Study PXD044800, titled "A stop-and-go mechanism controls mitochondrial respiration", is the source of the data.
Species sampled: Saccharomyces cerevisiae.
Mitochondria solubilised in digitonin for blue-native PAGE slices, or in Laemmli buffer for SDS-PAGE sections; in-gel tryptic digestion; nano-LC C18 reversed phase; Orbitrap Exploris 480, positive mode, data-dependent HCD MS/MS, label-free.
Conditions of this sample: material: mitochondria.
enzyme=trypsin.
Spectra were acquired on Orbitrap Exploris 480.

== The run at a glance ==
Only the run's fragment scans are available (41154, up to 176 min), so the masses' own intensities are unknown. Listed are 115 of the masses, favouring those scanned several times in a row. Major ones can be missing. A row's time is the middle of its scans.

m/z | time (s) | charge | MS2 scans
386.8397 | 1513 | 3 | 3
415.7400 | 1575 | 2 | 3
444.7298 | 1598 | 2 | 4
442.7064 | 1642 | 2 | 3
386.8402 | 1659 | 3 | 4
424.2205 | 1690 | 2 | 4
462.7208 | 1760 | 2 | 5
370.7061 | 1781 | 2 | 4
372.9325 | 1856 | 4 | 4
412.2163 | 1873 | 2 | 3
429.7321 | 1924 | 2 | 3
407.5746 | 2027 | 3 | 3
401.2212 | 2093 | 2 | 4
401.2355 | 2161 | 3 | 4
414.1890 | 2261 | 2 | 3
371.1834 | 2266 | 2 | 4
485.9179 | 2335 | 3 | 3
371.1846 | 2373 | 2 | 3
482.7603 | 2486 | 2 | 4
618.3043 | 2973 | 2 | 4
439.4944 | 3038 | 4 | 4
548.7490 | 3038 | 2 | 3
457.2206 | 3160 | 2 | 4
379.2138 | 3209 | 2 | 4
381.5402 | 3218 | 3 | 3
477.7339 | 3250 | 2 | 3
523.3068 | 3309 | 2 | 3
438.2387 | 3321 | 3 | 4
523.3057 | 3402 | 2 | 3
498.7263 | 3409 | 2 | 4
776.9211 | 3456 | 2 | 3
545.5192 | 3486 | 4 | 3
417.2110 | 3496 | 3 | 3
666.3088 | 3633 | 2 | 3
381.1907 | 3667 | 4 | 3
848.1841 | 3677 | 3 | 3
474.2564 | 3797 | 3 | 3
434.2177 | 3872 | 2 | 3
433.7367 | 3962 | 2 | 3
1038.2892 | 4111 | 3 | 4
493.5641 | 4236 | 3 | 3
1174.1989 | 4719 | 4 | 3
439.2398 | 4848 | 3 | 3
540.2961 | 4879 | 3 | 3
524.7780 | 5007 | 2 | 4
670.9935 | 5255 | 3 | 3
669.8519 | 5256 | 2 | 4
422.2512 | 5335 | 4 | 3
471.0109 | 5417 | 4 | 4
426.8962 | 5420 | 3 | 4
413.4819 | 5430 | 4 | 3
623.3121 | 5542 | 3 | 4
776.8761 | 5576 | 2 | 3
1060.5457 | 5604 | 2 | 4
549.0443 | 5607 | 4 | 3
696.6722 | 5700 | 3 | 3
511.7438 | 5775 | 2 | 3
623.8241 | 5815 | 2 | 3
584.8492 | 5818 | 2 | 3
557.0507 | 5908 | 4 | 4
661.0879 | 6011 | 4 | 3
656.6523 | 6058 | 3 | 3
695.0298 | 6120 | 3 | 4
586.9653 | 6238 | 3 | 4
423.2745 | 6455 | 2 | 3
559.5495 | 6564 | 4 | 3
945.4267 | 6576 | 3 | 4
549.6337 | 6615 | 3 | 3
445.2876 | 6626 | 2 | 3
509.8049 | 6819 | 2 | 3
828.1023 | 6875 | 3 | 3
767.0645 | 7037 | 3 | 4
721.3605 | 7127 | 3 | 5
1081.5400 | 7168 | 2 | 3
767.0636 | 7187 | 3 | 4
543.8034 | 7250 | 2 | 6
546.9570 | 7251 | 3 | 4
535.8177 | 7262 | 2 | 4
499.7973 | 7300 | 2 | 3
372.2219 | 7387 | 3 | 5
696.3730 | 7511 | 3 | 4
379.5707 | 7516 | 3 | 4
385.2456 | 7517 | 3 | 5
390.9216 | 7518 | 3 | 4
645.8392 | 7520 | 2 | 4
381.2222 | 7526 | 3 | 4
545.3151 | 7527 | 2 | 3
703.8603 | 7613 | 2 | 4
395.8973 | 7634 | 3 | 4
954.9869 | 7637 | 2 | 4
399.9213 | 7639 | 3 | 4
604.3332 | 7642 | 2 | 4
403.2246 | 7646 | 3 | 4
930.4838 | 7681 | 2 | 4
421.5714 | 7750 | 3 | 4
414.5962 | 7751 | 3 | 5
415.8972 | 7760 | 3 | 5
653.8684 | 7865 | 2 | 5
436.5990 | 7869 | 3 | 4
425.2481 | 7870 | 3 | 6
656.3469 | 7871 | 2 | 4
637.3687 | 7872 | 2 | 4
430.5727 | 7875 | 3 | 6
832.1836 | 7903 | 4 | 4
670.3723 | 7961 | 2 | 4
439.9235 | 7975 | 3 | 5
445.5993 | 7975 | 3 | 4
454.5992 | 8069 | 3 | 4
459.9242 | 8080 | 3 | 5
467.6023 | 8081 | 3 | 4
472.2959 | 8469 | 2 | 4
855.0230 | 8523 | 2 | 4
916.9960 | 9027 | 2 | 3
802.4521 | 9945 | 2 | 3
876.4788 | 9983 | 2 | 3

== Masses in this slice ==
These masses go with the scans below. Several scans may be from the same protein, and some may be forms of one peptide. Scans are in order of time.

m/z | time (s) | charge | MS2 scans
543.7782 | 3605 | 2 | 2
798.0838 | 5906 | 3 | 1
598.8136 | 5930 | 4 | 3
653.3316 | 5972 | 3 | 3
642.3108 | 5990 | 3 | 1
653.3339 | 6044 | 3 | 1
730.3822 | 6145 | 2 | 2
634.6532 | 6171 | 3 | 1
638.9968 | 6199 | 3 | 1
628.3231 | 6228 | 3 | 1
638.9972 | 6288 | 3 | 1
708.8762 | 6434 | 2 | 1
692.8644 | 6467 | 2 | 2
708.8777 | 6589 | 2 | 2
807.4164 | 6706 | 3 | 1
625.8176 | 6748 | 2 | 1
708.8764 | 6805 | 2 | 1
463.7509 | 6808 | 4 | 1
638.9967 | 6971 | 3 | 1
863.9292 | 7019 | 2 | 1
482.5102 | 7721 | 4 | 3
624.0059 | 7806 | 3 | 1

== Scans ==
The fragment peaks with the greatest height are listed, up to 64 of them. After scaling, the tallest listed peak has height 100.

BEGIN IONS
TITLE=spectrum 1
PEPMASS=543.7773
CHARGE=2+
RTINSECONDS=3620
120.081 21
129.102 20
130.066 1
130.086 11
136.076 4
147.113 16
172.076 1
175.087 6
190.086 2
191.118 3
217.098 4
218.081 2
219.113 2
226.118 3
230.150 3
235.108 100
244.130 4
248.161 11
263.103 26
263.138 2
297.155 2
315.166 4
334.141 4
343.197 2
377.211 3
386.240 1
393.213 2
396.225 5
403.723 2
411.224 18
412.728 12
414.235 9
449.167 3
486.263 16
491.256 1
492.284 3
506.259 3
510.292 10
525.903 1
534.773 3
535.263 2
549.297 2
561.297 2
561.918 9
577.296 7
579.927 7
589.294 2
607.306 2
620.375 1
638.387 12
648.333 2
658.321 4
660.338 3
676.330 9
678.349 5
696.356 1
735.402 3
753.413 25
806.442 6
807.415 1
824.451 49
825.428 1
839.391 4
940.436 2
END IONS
Shortlist: {"DFADKVYTK": 0.99}
Protein: Cytochrome b-c1 complex subunit 2, mitochondrial (QCR2, P07257)
Marked peaks: 120.081: imm(F) | 129.102: y1-H2O | 130.086: y1-NH3 | 136.076: imm(Y) | 147.113: y1 | 191.118: int(FA-CO) | 219.113: int(FA) | 230.150: y2-H2O | 235.108: a2 | 244.130: int(DK) | 248.161: y2 | 263.103: b2 | 263.138: int(VY) | 315.166: int(ADK) | 334.141: b3 | 343.197: int(DKV) | 377.211: y6^2 | 393.213: y3-H2O | 403.723: y7-H2O^2 | 411.224: y3 | 412.728: y7^2 | 414.235: int(ADKV) | 449.167: b4 | 486.263: y8^2 | 492.284: y4-H2O | 506.259: int(DKVY) | 510.292: y4 | 534.773: prec-H2O^2 | 535.263: prec-NH3^2 | 620.375: y5-H2O | 638.387: y5 | 648.333: a6 | 658.321: b6-H2O | 676.330: b6 | 735.402: y6-H2O | 753.413: y6 | 806.442: y7-H2O | 824.451: y7 | 839.391: b7 | 940.436: b8

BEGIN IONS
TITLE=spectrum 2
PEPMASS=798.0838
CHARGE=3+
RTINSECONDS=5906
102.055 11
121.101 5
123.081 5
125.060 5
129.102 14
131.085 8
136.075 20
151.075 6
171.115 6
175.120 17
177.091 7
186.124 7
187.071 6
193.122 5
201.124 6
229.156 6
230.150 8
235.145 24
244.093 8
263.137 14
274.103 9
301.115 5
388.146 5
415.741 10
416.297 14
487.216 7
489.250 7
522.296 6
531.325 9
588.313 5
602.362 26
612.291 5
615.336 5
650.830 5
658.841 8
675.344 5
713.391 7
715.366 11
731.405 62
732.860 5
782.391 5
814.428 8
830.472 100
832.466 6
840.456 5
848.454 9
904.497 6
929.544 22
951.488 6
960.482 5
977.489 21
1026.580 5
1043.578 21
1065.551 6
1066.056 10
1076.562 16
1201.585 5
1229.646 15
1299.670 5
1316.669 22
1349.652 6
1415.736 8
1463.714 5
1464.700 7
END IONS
Shortlist: {"VYTKENLEVSGENVVEADLKR": 0.99}
Protein: Cytochrome b-c1 complex subunit 2, mitochondrial (QCR2, P07257)
Marked peaks: 102.055: imm(E) | 136.075: imm(Y) | 175.120: y1 | 187.071: int(GE) | 230.150: int(TK) | 235.145: a2 | 244.093: int(EN) | 263.137: b2 | 274.103: int(SGE) | 301.115: int(GEN) | 388.146: int(SGEN) | 415.741: y7^2 | 416.297: y3 | 489.250: b8^2 | 522.296: y9^2 | 531.325: y4 | 602.362: y5 | 615.336: y11^2 | 658.841: y12^2 | 675.344: b12^2 | 713.391: y6-H2O | 731.405: y6 | 830.472: y7 | 848.454: b7 | 929.544: y8 | 960.482: b8-NH3 | 977.489: b8 | 1043.578: y9 | 1065.551: y19^2 | 1066.056: y19^2 iso1 | 1076.562: b9 | 1229.646: y11 | 1299.670: y12-NH3 | 1316.669: y12 | 1349.652: b12 | 1415.736: y13 | 1463.714: b13

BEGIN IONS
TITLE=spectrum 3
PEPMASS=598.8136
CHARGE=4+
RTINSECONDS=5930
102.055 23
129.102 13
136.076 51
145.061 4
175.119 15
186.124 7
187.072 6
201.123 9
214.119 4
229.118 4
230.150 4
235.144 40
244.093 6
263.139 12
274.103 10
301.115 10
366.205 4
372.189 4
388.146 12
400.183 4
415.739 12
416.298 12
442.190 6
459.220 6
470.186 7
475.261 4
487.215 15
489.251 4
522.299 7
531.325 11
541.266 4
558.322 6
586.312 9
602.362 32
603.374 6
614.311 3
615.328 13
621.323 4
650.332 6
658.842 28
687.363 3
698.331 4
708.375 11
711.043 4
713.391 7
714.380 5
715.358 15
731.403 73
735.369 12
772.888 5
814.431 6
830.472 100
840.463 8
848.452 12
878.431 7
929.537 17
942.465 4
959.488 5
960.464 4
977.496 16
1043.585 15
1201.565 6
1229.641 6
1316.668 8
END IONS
Same neutral mass as scan 2, at another charge and at about the same time. Shared peaks include that scan's y7^2, y8, y9, y9^2, y11, y11^2, y12 and y12^2.
Shortlist: {"VYTKENLEVSGENVVEADLKR": 0.99}
Protein: Cytochrome b-c1 complex subunit 2, mitochondrial (QCR2, P07257)
Marked peaks: 102.055: imm(E) | 136.076: imm(Y) | 145.061: int(SG) | 175.119: y1 | 186.124: int(NV-CO) | 187.072: int(GE) | 201.123: int(EV-CO) | 214.119: int(NV) | 229.118: int(EV) | 230.150: int(TK) | 235.144: a2 | 244.093: int(EN) | 263.139: b2 | 274.103: int(SGE) | 301.115: int(GEN) | 366.205: y6^2 | 372.189: int(KEN) | 388.146: int(SGEN) | 400.183: int(GENV) | 415.739: y7^2 | 416.298: y3 | 475.261: b4-NH3 | 489.251: b8^2 | 522.299: y9^2 | 531.325: y4 | 602.362: y5 | 615.328: y11^2 | 621.323: b5 | 650.332: y12-NH3^2 | 658.842: y12^2 | 708.375: y13^2 | 713.391: y6-H2O | 714.380: y6-NH3 | 731.403: y6 | 735.369: b6 | 772.888: y14^2 | 830.472: y7 | 848.452: b7 | 929.537: y8 | 942.465: y17-NH3^2 | 959.488: b8-H2O | 960.464: b8-NH3 | 977.496: b8 | 1043.585: y9 | 1229.641: y11 | 1316.668: y12

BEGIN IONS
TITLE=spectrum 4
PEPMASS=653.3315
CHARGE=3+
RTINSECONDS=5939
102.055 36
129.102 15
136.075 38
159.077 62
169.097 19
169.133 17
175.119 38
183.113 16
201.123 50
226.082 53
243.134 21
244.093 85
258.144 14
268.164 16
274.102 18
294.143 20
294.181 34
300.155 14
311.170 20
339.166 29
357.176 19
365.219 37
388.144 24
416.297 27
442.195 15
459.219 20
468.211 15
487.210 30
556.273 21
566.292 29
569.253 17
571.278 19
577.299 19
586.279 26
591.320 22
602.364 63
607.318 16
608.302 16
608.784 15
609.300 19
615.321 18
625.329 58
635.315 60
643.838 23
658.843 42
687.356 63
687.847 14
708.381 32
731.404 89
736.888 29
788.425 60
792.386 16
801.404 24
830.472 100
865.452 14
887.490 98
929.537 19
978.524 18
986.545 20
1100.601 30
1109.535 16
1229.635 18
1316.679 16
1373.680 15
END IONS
Shortlist: {"ENLEVSGENVVE[Carbamidomethyl]ADLKR": 0.45, "ENLEVSGE[Carbamidomethyl]NVVEADLKR": 0.20}
Positional isomers that this scan does not fully resolve.
Protein: Cytochrome b-c1 complex subunit 2, mitochondrial (QCR2, P07257), if the peptide is right
Marked peaks for the first candidate: 102.055: a1 | 175.119: y1 | 226.082: b2-H2O | 243.134: int(LE) | 244.093: b2 | 274.102: int(SGE) | 300.155: int(ADL) | 339.166: b3-H2O | 357.176: b3 | 388.144: int(SGEN) | 416.297: y3 | 468.211: b4-H2O | 602.364: y5 | 615.321: y10^2 | 635.315: y11-NH3^2 | 643.838: y11^2 | 687.356: y12^2 | 736.888: y13^2 | 788.425: y6 | 801.404: y14^2 | 887.490: y7 | 986.545: y8 | 1100.601: y9 | 1229.635: y10 | 1373.680: y12

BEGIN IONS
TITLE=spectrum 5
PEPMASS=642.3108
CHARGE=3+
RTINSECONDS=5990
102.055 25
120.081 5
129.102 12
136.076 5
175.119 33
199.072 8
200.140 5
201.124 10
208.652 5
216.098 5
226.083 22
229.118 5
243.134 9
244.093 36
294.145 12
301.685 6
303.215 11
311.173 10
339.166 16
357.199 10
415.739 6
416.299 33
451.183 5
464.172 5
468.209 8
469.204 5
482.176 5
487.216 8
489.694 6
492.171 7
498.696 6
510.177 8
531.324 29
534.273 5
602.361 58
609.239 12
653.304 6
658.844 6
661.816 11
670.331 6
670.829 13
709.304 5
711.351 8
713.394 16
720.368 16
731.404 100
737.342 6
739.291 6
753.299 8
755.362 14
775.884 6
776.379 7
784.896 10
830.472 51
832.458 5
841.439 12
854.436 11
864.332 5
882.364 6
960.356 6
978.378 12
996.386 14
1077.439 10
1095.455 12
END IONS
Shortlist: no peptide assigned

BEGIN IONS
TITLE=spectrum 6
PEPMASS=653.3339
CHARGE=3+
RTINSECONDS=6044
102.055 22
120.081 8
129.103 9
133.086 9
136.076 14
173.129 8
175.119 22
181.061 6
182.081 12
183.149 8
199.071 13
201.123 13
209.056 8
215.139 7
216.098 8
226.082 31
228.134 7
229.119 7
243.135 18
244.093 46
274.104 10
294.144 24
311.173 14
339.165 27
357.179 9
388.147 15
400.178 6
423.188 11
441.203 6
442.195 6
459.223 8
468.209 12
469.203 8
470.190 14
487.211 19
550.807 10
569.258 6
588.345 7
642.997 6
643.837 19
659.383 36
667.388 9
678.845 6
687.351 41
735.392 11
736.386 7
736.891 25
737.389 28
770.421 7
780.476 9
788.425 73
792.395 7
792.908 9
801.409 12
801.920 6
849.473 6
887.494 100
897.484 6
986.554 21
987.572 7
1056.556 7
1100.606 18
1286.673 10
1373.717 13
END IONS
Shortlist: {"ENLEVSGENVVEADLK[Carbamidomethyl]R": 0.60, "ENLEVSGENVVEAD[Carbamidomethyl]LKR": 0.15}
Positional isomers that this scan does not fully resolve.
Protein: Cytochrome b-c1 complex subunit 2, mitochondrial (QCR2, P07257), if the peptide is right
Marked peaks for the first candidate: 102.055: a1 | 175.119: y1 | 201.123: int(EV-CO) | 215.139: int(LE-CO) | 216.098: a2 | 226.082: b2-H2O | 228.134: int(NL) | 229.119: int(EV) | 243.135: int(LE) | 244.093: b2 | 274.104: int(SGE) | 339.165: b3-H2O | 357.179: b3 | 388.147: int(SGEN) | 468.209: b4-H2O | 550.807: y9^2 | 588.345: y4 | 643.837: y11^2 | 659.383: y5 | 678.845: y12-NH3^2 | 687.351: y12^2 | 736.891: y13^2 | 737.389: y13^2 iso1 | 770.421: y6-H2O | 788.425: y6 | 792.395: y14-H2O^2 | 801.409: y14^2 | 887.494: y7 | 986.554: y8 | 1100.606: y9 | 1286.673: y11

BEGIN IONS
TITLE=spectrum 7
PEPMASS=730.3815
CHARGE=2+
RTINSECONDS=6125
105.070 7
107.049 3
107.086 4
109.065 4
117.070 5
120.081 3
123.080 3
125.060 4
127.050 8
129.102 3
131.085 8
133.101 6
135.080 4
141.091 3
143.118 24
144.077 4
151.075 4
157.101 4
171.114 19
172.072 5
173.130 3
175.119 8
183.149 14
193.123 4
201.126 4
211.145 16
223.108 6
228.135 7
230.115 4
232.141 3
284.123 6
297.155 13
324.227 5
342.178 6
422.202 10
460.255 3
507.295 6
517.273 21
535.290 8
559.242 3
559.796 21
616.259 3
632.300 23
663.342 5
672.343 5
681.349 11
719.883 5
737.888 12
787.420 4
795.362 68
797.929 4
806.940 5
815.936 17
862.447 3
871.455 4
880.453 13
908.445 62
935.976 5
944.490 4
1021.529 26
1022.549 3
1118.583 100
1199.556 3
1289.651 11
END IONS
Shortlist: {"GLGNPLLYDGVE[Carbamidomethyl]R": 0.70}
Protein: Cytochrome b-c1 complex subunit 2, mitochondrial (QCR2, P07257), if the peptide is right
Marked peaks: 143.118: a2 | 144.077: int(GN-CO) | 171.114: b2 | 172.072: int(GN) | 175.119: y1 | 183.149: int(PL-CO) | 211.145: int(PL) | 228.135: b3 | 324.227: int(PLL) | 342.178: b4 | 422.202: b5-NH3 | 460.255: y3 | 517.273: y4 | 535.290: b6-NH3 | 559.796: y9^2 | 632.300: y5 | 795.362: y6 | 908.445: y7 | 1021.529: y8 | 1118.583: y9 | 1289.651: y11

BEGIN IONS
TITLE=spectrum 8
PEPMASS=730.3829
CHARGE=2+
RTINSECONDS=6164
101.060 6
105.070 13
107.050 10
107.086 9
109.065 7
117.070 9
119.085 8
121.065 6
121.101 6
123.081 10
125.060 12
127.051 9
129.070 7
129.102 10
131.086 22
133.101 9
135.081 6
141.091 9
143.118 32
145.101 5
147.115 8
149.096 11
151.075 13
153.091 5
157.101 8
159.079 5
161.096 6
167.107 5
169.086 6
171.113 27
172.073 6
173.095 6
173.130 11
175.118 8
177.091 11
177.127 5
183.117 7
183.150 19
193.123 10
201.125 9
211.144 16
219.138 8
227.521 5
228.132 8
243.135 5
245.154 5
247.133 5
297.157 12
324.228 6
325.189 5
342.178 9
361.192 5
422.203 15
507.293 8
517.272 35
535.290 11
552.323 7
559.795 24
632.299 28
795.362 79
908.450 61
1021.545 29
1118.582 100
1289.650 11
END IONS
Shortlist: {"GLGNPLLYDGVE[Carbamidomethyl]R": 0.70}
Protein: Cytochrome b-c1 complex subunit 2, mitochondrial (QCR2, P07257), if the peptide is right
Marked peaks: 143.118: a2 | 171.113: b2 | 172.073: int(GN) | 175.118: y1 | 183.150: int(PL-CO) | 211.144: int(PL) | 228.132: b3 | 324.228: int(PLL) | 325.189: int(NPL) | 342.178: b4 | 422.203: b5-NH3 | 517.272: y4 | 535.290: b6-NH3 | 559.795: y9^2 | 632.299: y5 | 795.362: y6 | 908.450: y7 | 1118.582: y9 | 1289.650: y11

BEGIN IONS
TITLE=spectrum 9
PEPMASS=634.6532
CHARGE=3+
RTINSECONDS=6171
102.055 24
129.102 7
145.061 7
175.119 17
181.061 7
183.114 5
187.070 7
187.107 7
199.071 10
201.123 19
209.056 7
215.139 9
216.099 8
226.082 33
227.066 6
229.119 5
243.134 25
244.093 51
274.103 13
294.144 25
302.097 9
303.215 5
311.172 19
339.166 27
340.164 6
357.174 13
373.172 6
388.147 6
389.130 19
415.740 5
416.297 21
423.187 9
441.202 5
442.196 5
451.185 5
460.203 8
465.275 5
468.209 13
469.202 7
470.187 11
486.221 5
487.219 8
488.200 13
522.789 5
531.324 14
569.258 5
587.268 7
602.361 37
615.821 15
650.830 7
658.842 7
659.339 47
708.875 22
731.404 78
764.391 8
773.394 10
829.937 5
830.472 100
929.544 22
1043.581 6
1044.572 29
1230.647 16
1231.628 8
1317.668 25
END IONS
Compared with scan 3, this peptide measures about 490.29 Da lighter. Recurring here: that scan's y1, y3, y4, y5, y6, y7, y7^2 and y8.
Shortlist: {"ENLEVSGEN[Deamidated]VVEADLKR": 0.99}
Protein: Cytochrome b-c1 complex subunit 2, mitochondrial (QCR2, P07257)
Marked peaks: 102.055: a1 | 145.061: int(SG) | 175.119: y1 | 187.070: int(GE) | 187.107: int(VS) | 201.123: int(EV-CO) | 215.139: int(LE-CO) | 216.099: a2 | 226.082: b2-H2O | 227.066: b2-NH3 | 229.119: int(EV) | 243.134: int(LE) | 244.093: b2 | 274.103: int(SGE) | 302.097: int(GEN[Deamidated]) | 303.215: y2 | 339.166: b3-H2O | 357.174: b3 | 373.172: int(EVSG) | 389.130: int(SGEN[Deamidated]) | 415.740: y7^2 | 416.297: y3 | 465.275: y8^2 | 468.209: b4-H2O | 486.221: b4 | 522.789: y9^2 | 531.324: y4 | 602.361: y5 | 615.821: y11^2 | 650.830: y12-NH3^2 | 659.339: y12^2 | 708.875: y13^2 | 731.404: y6 | 764.391: y14-H2O^2 | 773.394: y14^2 | 829.937: y15^2 | 830.472: y7 | 929.544: y8 | 1044.572: y9 | 1230.647: y11 | 1317.668: y12

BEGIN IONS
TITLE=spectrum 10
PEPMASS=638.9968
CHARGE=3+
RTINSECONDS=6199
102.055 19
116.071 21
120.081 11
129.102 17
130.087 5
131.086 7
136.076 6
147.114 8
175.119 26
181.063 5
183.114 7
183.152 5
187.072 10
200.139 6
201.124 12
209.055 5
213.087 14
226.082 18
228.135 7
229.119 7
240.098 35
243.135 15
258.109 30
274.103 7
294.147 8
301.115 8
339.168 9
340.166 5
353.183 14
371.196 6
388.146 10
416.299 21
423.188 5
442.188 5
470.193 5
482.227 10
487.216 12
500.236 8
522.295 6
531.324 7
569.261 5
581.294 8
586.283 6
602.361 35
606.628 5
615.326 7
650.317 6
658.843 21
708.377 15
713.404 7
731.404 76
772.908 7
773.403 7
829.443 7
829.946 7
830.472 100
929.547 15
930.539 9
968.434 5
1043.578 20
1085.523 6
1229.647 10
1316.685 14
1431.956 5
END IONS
Relative to scan 9, the neutral mass is about 13.03 Da heavier. The peaks in common include that scan's y1, y3, y4, y5, y6, y7 and y8.
Shortlist: {"E[Methyl]NLEVSGENVVEADLKR": 0.90}
Protein: Cytochrome b-c1 complex subunit 2, mitochondrial (QCR2, P07257)
Marked peaks: 102.055: imm(E) | 116.071: a1 | 175.119: y1 | 187.072: int(GE) | 200.139: y3-NH3^2 | 201.124: int(EV-CO) | 228.135: int(NL) | 229.119: int(EV) | 240.098: b2-H2O | 243.135: int(LE) | 258.109: b2 | 274.103: int(SGE) | 301.115: int(GEN) | 353.183: b3-H2O | 371.196: b3 | 388.146: int(SGEN) | 416.299: y3 | 482.227: b4-H2O | 500.236: b4 | 522.295: y9^2 | 531.324: y4 | 581.294: b5-H2O | 602.361: y5 | 615.326: y11^2 | 658.843: y12^2 | 708.377: y13^2 | 713.404: y6-H2O | 731.404: y6 | 772.908: y14^2 | 773.403: y14^2 iso1 | 829.443: y15^2 | 829.946: y15^2 iso1 | 830.472: y7 | 929.547: y8 | 968.434: b9-H2O | 1043.578: y9 | 1085.523: b10 | 1229.647: y11 | 1316.685: y12

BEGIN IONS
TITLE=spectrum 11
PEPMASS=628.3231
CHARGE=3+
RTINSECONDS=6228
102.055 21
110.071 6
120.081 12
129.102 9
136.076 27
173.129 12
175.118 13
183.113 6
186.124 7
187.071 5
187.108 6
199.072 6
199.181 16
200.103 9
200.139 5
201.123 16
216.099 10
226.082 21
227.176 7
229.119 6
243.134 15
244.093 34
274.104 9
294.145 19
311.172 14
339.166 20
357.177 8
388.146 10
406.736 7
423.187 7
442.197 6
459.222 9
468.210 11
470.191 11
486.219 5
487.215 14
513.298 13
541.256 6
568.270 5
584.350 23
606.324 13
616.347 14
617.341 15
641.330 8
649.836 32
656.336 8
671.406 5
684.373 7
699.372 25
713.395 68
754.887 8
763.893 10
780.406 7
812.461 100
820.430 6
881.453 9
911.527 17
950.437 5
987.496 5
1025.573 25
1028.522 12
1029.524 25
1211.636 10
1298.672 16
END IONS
Compared with scan 9, this peptide measures about 18.99 Da lighter. Recurring here: scan 9's b2, b3, b4 and y1. Shifted by that mass, divided by the ion's charge: scan 9's y9 to 1025.573, y11 to 1211.636, y11^2 to 606.324, y12 to 1298.672, y12^2 to 649.836.
Shortlist: {"ENLEVSGENVVEAD[Dehydrated]LKR": 0.85}
Protein: Cytochrome b-c1 complex subunit 2, mitochondrial (QCR2, P07257)
Marked peaks: 102.055: a1 | 175.118: y1 | 187.071: int(GE) | 187.108: int(VS) | 200.139: y3-NH3^2 | 201.123: int(EV-CO) | 216.099: a2 | 226.082: b2-H2O | 229.119: int(EV) | 243.134: int(LE) | 244.093: b2 | 274.104: int(SGE) | 339.166: b3-H2O | 357.177: b3 | 388.146: int(SGEN) | 406.736: y7^2 | 468.210: b4-H2O | 486.219: b4 | 584.350: y5 | 606.324: y11^2 | 641.330: y12-NH3^2 | 649.836: y12^2 | 699.372: y13^2 | 713.395: y6 | 754.887: y14-H2O^2 | 763.893: y14^2 | 812.461: y7 | 820.430: y15^2 | 911.527: y8 | 1025.573: y9 | 1211.636: y11 | 1298.672: y12

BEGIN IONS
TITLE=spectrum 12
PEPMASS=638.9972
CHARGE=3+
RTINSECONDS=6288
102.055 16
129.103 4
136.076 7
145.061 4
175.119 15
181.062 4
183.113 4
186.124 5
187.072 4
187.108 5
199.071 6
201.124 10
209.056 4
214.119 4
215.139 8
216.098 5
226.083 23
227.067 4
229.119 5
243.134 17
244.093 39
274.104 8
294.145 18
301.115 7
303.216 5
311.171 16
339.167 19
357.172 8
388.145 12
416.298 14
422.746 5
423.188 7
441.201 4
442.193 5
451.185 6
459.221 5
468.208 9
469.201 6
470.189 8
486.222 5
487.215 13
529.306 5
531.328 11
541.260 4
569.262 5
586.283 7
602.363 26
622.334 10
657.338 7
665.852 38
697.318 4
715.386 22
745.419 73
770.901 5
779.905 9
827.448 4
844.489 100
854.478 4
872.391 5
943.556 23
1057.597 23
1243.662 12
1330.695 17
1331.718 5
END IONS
The same precursor as scan 10. A modification may sit on another residue here, which would move the fragments between the two sites. Shared peaks include scan 10's y1, y3, y4 and y5.
Shortlist: {"ENLEVSGENVVE[Methyl]ADLKR": 0.90}
Protein: Cytochrome b-c1 complex subunit 2, mitochondrial (QCR2, P07257)
Marked peaks: 102.055: a1 | 145.061: int(SG) | 175.119: y1 | 186.124: int(NV-CO) | 187.072: int(GE) | 187.108: int(VS) | 201.124: int(EV-CO) | 214.119: int(NV) | 215.139: int(LE-CO) | 216.098: a2 | 226.083: b2-H2O | 227.067: b2-NH3 | 229.119: int(EV) | 243.134: int(LE) | 244.093: b2 | 274.104: int(SGE) | 301.115: int(GEN) | 303.216: y2 | 339.167: b3-H2O | 357.172: b3 | 388.145: int(SGEN) | 416.298: y3 | 422.746: y7^2 | 468.208: b4-H2O | 486.222: b4 | 529.306: y9^2 | 531.328: y4 | 602.363: y5 | 622.334: y11^2 | 657.338: y12-NH3^2 | 665.852: y12^2 | 715.386: y13^2 | 745.419: y6 | 770.901: y14-H2O^2 | 779.905: y14^2 | 844.489: y7 | 943.556: y8 | 1057.597: y9 | 1243.662: y11 | 1330.695: y12

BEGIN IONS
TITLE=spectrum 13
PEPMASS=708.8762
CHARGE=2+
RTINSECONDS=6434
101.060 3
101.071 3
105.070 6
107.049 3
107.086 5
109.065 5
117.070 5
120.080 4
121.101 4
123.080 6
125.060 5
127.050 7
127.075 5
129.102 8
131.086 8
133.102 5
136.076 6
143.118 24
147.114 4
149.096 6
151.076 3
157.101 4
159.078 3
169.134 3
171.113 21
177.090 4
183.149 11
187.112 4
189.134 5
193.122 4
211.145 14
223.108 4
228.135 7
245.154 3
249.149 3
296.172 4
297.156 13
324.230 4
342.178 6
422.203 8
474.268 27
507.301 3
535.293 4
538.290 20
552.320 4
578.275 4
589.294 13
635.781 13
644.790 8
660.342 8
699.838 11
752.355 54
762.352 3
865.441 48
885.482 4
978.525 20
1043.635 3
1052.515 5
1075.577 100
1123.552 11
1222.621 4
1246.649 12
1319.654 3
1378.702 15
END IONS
Shortlist: {"GLGNPLLYDGVER[Methyl]": 0.60, "GLGNPLLYDGVE[Methyl]R": 0.30}
Positional isomers that this scan does not fully resolve.
Protein: Cytochrome b-c1 complex subunit 2, mitochondrial (QCR2, P07257)
Marked peaks for the first candidate: 136.076: imm(Y) | 143.118: a2 | 171.113: b2 | 183.149: int(PL-CO) | 189.134: y1 | 211.145: int(PL) | 228.135: b3 | 324.230: int(PLL) | 342.178: b4 | 422.203: b5-NH3 | 474.268: y4 | 535.293: b6-NH3 | 538.290: y9^2 | 552.320: b6 | 589.294: y5 | 752.355: y6 | 865.441: y7 | 978.525: y8 | 1075.577: y9 | 1246.649: y11

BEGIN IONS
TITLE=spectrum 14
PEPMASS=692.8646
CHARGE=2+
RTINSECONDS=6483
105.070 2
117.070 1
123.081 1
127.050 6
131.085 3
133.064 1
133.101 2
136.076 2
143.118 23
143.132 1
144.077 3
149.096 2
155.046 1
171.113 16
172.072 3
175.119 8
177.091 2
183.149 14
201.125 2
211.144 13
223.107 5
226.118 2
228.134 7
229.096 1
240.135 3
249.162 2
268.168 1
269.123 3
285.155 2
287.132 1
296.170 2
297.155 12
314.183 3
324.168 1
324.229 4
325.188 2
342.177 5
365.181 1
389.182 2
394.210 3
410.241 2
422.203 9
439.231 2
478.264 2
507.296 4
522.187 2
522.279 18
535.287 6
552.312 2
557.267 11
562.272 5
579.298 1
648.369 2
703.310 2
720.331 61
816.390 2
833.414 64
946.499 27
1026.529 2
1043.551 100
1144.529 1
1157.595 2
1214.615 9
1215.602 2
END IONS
Shortlist: {"GLGNPLLYD[Dehydrated]GVER": 0.50, "GLGNPLLYDGVE[Dehydrated]R": 0.40}
Positional isomers that this scan does not fully resolve.
Protein: Cytochrome b-c1 complex subunit 2, mitochondrial (QCR2, P07257)
Marked peaks for the first candidate: 127.050: int(D[Dehydrated]G-CO) | 136.076: imm(Y) | 143.118: a2 | 144.077: int(GN-CO) | 155.046: int(D[Dehydrated]G) | 171.113: b2 | 172.072: int(GN) | 175.119: y1 | 183.149: int(PL-CO) | 211.144: int(PL) | 228.134: b3 | 269.123: int(GNP) | 285.155: int(LGN) | 287.132: y2-NH3 | 314.183: a4 | 324.168: b4-H2O | 324.229: int(PLL) | 325.188: int(NPL) | 342.177: b4 | 422.203: b5-NH3 | 439.231: b5 | 522.279: y9^2 | 535.287: b6-NH3 | 552.312: b6 | 557.267: y5 | 579.298: y10^2 | 648.369: b7-NH3 | 703.310: y6-NH3 | 720.331: y6 | 816.390: y7-NH3 | 833.414: y7 | 946.499: y8 | 1026.529: y9-NH3 | 1043.551: y9 | 1157.595: y10 | 1214.615: y11

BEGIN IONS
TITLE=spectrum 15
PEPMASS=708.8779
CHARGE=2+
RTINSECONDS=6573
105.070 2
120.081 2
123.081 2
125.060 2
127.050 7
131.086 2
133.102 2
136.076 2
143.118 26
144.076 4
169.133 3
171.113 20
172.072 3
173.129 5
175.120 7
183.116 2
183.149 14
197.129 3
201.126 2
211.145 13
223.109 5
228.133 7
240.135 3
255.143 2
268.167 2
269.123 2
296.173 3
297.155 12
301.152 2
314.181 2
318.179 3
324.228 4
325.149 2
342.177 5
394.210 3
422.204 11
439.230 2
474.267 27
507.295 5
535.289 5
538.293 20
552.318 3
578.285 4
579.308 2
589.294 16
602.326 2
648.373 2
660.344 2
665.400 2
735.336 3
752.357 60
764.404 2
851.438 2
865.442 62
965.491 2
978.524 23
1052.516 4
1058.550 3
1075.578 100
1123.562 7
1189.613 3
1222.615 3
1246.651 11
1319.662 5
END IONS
Shortlist: {"GLGNPLLYDGVE[Methyl]R": 0.90}
Protein: Cytochrome b-c1 complex subunit 2, mitochondrial (QCR2, P07257)
Marked peaks: 136.076: imm(Y) | 143.118: a2 | 144.076: int(GN-CO) | 171.113: b2 | 172.072: int(GN) | 175.120: y1 | 183.149: int(PL-CO) | 211.145: int(PL) | 228.133: b3 | 269.123: int(GNP) | 301.152: y2-NH3 | 314.181: a4 | 318.179: y2 | 324.228: int(PLL) | 325.149: b4-NH3 | 342.177: b4 | 422.204: b5-NH3 | 439.230: b5 | 474.267: y4 | 535.289: b6-NH3 | 538.293: y9^2 | 552.318: b6 | 589.294: y5 | 648.373: b7-NH3 | 665.400: b7 | 735.336: y6-NH3 | 752.357: y6 | 865.442: y7 | 978.524: y8 | 1058.550: y9-NH3 | 1075.578: y9 | 1189.613: y10 | 1246.651: y11

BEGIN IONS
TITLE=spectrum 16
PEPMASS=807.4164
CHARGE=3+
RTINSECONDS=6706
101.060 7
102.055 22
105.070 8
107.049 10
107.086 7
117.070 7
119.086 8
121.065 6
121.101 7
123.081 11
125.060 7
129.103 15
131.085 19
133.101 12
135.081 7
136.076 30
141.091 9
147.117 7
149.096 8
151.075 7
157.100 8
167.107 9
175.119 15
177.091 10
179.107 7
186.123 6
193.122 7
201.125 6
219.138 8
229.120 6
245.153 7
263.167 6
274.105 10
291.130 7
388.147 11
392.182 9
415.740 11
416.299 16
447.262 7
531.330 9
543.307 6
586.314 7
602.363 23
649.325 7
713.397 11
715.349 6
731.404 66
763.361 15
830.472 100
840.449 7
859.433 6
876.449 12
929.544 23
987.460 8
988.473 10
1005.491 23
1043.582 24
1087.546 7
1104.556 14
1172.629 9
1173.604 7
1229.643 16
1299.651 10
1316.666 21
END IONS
Compared with scan 2, this peptide measures about 28.00 Da heavier. Recurring here: that scan's y5, y6, y7, y7^2, y8, y9, y11 and y12. Shifted by that mass: that scan's b2 to 291.130, b7 to 876.449, b8 to 1005.491, b9 to 1104.556.
Shortlist: {"[Formyl]-VYTKENLEVSGENVVEADLKR": 0.90}
Protein: Cytochrome b-c1 complex subunit 2, mitochondrial (QCR2, P07257)
Marked peaks: 102.055: imm(E) | 136.076: imm(Y) | 175.119: y1 | 201.125: int(EV-CO) | 229.120: int(EV) | 274.105: int(SGE) | 291.130: b2 | 388.147: int(SGEN) | 392.182: b3 | 415.740: y7^2 | 416.299: y3 | 531.330: y4 | 602.363: y5 | 649.325: b5 | 713.397: y6-H2O | 731.404: y6 | 763.361: b6 | 830.472: y7 | 876.449: b7 | 929.544: y8 | 988.473: b8-NH3 | 1005.491: b8 | 1043.582: y9 | 1087.546: b9-NH3 | 1104.556: b9 | 1172.629: y10 | 1229.643: y11 | 1299.651: y12-NH3 | 1316.666: y12

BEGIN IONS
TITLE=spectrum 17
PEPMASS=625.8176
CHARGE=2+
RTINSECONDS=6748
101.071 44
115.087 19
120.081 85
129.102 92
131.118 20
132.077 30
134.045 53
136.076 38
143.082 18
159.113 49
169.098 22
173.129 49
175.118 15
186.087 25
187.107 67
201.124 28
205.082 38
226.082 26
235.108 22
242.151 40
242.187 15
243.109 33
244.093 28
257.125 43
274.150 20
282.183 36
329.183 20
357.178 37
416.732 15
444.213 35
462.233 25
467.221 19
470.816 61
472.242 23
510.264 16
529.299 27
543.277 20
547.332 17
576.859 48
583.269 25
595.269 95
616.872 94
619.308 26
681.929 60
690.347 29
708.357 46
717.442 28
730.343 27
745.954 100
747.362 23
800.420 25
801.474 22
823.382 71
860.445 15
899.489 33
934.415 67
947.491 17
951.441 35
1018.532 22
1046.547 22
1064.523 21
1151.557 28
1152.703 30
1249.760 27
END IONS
Shortlist: {"VSLQDIKDFAD": 0.99}
Protein: Cytochrome b-c1 complex subunit 2, mitochondrial (QCR2, P07257)
Marked peaks: 101.071: imm(Q) | 120.081: imm(F) | 134.045: y1 | 159.113: a2 | 169.098: b2-H2O | 187.107: b2 | 205.082: y2 | 282.183: b3-H2O | 329.183: int(SLQ) | 357.178: int(LQD) | 462.233: int(KDFA) | 467.221: y8-H2O^2 | 472.242: int(DIKD) | 543.277: b5 | 595.269: y5 | 690.347: y6-H2O | 708.357: y6 | 823.382: y7 | 899.489: b8 | 934.415: y8-NH3 | 951.441: y8 | 1046.547: b9 | 1064.523: y9 | 1151.557: y10

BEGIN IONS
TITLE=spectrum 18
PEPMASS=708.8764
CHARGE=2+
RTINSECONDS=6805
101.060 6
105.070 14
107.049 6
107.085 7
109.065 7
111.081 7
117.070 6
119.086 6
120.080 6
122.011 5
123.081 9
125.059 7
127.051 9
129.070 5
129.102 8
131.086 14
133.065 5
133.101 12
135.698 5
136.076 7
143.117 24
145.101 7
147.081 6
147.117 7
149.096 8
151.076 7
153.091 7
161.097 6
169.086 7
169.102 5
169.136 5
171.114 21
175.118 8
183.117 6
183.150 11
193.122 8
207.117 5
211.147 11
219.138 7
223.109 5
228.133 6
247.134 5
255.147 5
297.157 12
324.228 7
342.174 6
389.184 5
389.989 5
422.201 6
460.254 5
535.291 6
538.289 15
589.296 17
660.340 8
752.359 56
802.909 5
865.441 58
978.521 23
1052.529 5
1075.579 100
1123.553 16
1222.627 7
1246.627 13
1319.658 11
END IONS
Shortlist: none found

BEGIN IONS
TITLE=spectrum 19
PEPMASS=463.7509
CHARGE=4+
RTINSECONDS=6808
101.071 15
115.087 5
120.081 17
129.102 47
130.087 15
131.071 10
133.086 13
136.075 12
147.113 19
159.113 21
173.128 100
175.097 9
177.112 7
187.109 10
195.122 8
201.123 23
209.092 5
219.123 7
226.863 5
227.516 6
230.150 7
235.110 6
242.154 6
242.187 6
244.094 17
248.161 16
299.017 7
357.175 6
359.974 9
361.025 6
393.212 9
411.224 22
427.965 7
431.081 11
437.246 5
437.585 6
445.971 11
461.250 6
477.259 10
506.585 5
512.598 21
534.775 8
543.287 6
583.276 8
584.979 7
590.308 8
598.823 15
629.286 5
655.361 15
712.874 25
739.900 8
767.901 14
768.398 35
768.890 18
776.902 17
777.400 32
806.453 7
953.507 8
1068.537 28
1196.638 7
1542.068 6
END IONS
Compared with scan 17, this peptide measures about 601.35 Da heavier. The peaks in common include scan 17's b2 and b5. Shifted by that mass: scan 17's y2 to 806.453 (y7 here), y5 to 1196.638 (y10 here).
Shortlist: {"VSLQDIKDFAD[Dehydrated]KVYTK": 0.85}
Protein: Cytochrome b-c1 complex subunit 2, mitochondrial (QCR2, P07257)
Marked peaks: 101.071: imm(Q) | 120.081: imm(F) | 129.102: y1-H2O | 130.087: y1-NH3 | 136.075: imm(Y) | 147.113: y1 | 159.113: a2 | 173.128: int(SL-CO) | 187.109: b2 | 201.123: int(SL) | 230.150: y2-H2O | 242.187: int(IK) | 244.094: int(QD) | 248.161: y2 | 357.175: int(LQD) | 393.212: y3-H2O | 411.224: y3 | 437.246: y11^3 | 477.259: y8^2 | 534.775: y9^2 | 543.287: b5 | 584.979: y15^3 | 590.308: y10-NH3^2 | 598.823: y10^2 | 655.361: y11^2 | 712.874: y12^2 | 767.901: y13-H2O^2 | 768.398: y13-NH3^2 | 776.902: y13^2 | 806.453: y7 | 953.507: y8 | 1068.537: y9 | 1196.638: y10

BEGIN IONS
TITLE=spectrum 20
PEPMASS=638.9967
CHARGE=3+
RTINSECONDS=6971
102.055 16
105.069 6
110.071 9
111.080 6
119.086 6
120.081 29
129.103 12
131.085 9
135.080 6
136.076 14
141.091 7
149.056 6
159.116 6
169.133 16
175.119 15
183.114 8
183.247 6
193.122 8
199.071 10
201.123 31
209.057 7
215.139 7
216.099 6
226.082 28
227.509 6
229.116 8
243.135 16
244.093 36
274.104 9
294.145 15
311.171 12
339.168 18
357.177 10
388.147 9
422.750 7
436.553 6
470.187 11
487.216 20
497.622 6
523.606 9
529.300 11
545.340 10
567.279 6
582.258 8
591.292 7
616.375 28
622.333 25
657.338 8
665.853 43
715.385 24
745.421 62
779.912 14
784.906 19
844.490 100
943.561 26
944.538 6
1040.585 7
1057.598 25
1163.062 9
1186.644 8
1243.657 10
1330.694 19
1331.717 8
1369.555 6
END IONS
Same precursor as scan 12, but 11 min later. A modification may sit on another residue here, which would move the fragments between the two sites. Shared peaks include scan 12's y9, y9^2, y11, y11^2, y12, y12^2, y13^2 and y14^2.
Shortlist: {"ENLEVSGENVVEAD[Methyl]LKR": 0.75, "ENLEVSGENVVEADLK[Methyl]R": 0.10}
Positional isomers that this scan does not fully resolve.
Protein: Cytochrome b-c1 complex subunit 2, mitochondrial (QCR2, P07257)
Marked peaks for the first candidate: 102.055: a1 | 175.119: y1 | 201.123: int(EV-CO) | 215.139: int(LE-CO) | 216.099: a2 | 226.082: b2-H2O | 229.116: int(EV) | 243.135: int(LE) | 244.093: b2 | 274.104: int(SGE) | 339.168: b3-H2O | 357.177: b3 | 388.147: int(SGEN) | 422.750: y7^2 | 529.300: y9^2 | 545.340: y4 | 567.279: b5-H2O | 616.375: y5 | 622.333: y11^2 | 657.338: y12-NH3^2 | 665.853: y12^2 | 715.385: y13^2 | 745.421: y6 | 779.912: y14^2 | 844.490: y7 | 943.561: y8 | 1040.585: y9-NH3 | 1057.598: y9 | 1186.644: y10 | 1243.657: y11 | 1330.694: y12

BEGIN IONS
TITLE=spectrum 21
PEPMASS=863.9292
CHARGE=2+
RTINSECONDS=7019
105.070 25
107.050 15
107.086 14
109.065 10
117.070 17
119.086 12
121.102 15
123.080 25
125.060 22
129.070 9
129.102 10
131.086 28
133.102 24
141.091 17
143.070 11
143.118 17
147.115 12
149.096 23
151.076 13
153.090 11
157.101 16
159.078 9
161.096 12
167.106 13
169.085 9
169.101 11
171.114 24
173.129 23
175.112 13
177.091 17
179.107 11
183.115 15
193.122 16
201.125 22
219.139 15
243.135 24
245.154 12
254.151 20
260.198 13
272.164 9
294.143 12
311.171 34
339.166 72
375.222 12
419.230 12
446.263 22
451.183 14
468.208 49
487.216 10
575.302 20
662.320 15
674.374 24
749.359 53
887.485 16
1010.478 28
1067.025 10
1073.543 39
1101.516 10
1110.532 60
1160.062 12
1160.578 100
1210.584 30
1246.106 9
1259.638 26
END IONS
Shortlist: {"[Glu->pyro-Glu]-ENLEVSGENVVEADLK": 0.75}
Protein: Cytochrome b-c1 complex subunit 2, mitochondrial (QCR2, P07257), if the peptide is right
Marked peaks: 129.102: y1-H2O | 147.115: y1 | 260.198: y2 | 311.171: a3 | 339.166: b3 | 375.222: y3 | 446.263: y4 | 451.183: b4-NH3 | 468.208: b4 | 575.302: y5 | 674.374: y6 | 887.485: y8 | 1073.543: y10 | 1160.578: y11 | 1259.638: y12

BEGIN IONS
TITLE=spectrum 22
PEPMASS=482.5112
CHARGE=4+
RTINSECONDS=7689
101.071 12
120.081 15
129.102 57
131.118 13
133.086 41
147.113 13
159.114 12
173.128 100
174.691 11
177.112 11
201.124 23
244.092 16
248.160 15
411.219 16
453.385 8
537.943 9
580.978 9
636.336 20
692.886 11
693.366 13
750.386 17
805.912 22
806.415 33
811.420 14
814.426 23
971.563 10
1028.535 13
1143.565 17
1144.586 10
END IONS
Against scan 19, this peptide measures about 75.04 Da heavier. Shared peaks include that scan's y1, y2 and y3. Moved by the same mass, divided by the ion's charge: that scan's y8 to 1028.535, y9 to 1143.565, y10^2 to 636.336, y11^2 to 692.886, y12^2 to 750.386.
Shortlist: {"VSLQDIKDFADK[Carbamidomethyl]VYTK": 0.55, "VSLQDIKDFAD[Carbamidomethyl]KVYTK": 0.10}
Positional isomers that this scan does not fully resolve.
Protein: Cytochrome b-c1 complex subunit 2, mitochondrial (QCR2, P07257), if the peptide is right
Marked peaks for the first candidate: 101.071: imm(Q) | 120.081: imm(F) | 129.102: y1-H2O | 147.113: y1 | 159.114: a2 | 248.160: y2 | 411.219: y3 | 580.978: y14^3 | 636.336: y10^2 | 692.886: y11^2 | 750.386: y12^2 | 805.912: y13-NH3^2 | 806.415: y13-NH3^2 iso1 | 814.426: y13^2 | 1028.535: y8 | 1143.565: y9

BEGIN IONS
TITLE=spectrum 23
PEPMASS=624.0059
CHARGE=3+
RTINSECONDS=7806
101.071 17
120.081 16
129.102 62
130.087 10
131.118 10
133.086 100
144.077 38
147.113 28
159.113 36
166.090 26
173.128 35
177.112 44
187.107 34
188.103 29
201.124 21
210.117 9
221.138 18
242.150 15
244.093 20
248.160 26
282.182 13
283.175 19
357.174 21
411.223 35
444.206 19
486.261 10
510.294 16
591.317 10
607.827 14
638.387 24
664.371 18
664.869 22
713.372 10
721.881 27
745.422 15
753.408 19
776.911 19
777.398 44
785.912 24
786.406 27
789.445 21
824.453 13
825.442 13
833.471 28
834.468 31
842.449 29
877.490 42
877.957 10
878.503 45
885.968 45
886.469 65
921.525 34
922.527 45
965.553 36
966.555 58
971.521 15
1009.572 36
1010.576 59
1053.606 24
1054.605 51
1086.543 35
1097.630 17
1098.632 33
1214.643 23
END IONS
Compared with scan 19, the neutral mass is about 18.02 Da heavier. Shared peaks include scan 19's b2, y1, y2 and y3. Moved by the same mass, divided by the ion's charge: scan 19's y8 to 971.521, y8^2 to 486.261, y9 to 1086.543, y10 to 1214.643, y10^2 to 607.827.
Shortlist: {"VSLQDIKDFADKVYTK": 0.99}
Protein: Cytochrome b-c1 complex subunit 2, mitochondrial (QCR2, P07257)
Marked peaks: 101.071: imm(Q) | 120.081: imm(F) | 129.102: y1-H2O | 130.087: y1-NH3 | 147.113: y1 | 159.113: a2 | 187.107: b2 | 248.160: y2 | 282.182: b3-H2O | 411.223: y3 | 444.206: int(SLQD) | 486.261: y8^2 | 510.294: y4 | 607.827: y10^2 | 638.387: y5 | 664.371: y11^2 | 664.869: y11^2 iso1 | 713.372: y12-NH3^2 | 721.881: y12^2 | 753.408: y6 | 776.911: y13-H2O^2 | 777.398: y13-NH3^2 | 785.912: y13^2 | 824.453: y7 | 842.449: y14^2 | 885.968: y15^2 | 886.469: y15^2 iso1 | 971.521: y8 | 1086.543: y9 | 1214.643: y10

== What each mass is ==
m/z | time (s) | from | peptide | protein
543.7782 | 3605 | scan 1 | DFADKVYTK | QCR2
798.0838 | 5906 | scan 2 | VYTKENLEVSGENVVEADLKR | QCR2
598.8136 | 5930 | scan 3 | VYTKENLEVSGENVVEADLKR | QCR2
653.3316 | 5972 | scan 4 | ENLEVSGENVVE[Carbamidomethyl]ADLKR (only a guess) | QCR2, if the peptide is right
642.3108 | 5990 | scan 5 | no label | -
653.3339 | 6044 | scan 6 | ENLEVSGENVVEADLK[Carbamidomethyl]R (uncertain) | QCR2, if the peptide is right
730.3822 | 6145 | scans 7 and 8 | GLGNPLLYDGVE[Carbamidomethyl]R (uncertain) | QCR2, if the peptide is right
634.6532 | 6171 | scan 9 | ENLEVSGEN[Deamidated]VVEADLKR | QCR2
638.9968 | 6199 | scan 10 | E[Methyl]NLEVSGENVVEADLKR | QCR2
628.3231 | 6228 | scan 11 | ENLEVSGENVVEAD[Dehydrated]LKR | QCR2
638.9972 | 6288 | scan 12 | ENLEVSGENVVE[Methyl]ADLKR | QCR2
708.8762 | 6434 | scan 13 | GLGNPLLYDGVER[Methyl] (site uncertain) | QCR2
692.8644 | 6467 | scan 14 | GLGNPLLYD[Dehydrated]GVER (site uncertain) | QCR2
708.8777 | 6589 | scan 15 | GLGNPLLYDGVE[Methyl]R | QCR2
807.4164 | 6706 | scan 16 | [Formyl]-VYTKENLEVSGENVVEADLKR | QCR2
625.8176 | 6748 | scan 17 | VSLQDIKDFAD | QCR2
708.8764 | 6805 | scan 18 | no label | -
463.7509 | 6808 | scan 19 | VSLQDIKDFAD[Dehydrated]KVYTK | QCR2
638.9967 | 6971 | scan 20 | ENLEVSGENVVEAD[Methyl]LKR (site uncertain) | QCR2
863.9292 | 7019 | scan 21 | [Glu->pyro-Glu]-ENLEVSGENVVEADLK (uncertain) | QCR2, if the peptide is right
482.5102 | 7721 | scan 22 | VSLQDIKDFADK[Carbamidomethyl]VYTK (uncertain) | QCR2, if the peptide is right
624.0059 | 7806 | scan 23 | VSLQDIKDFADKVYTK | QCR2

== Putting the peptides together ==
- Scans 1, 2, 3, 9, 10, 11, 12, 13, 14, 15, 16, 17, 19, 20 and 23: 6 peptides of Cytochrome b-c1 complex subunit 2, mitochondrial (QCR2, P07257). These scans cover residues 154-199 of its 368 residues. Scans 4, 6, 7, 8, 21 and 22 may belong here too.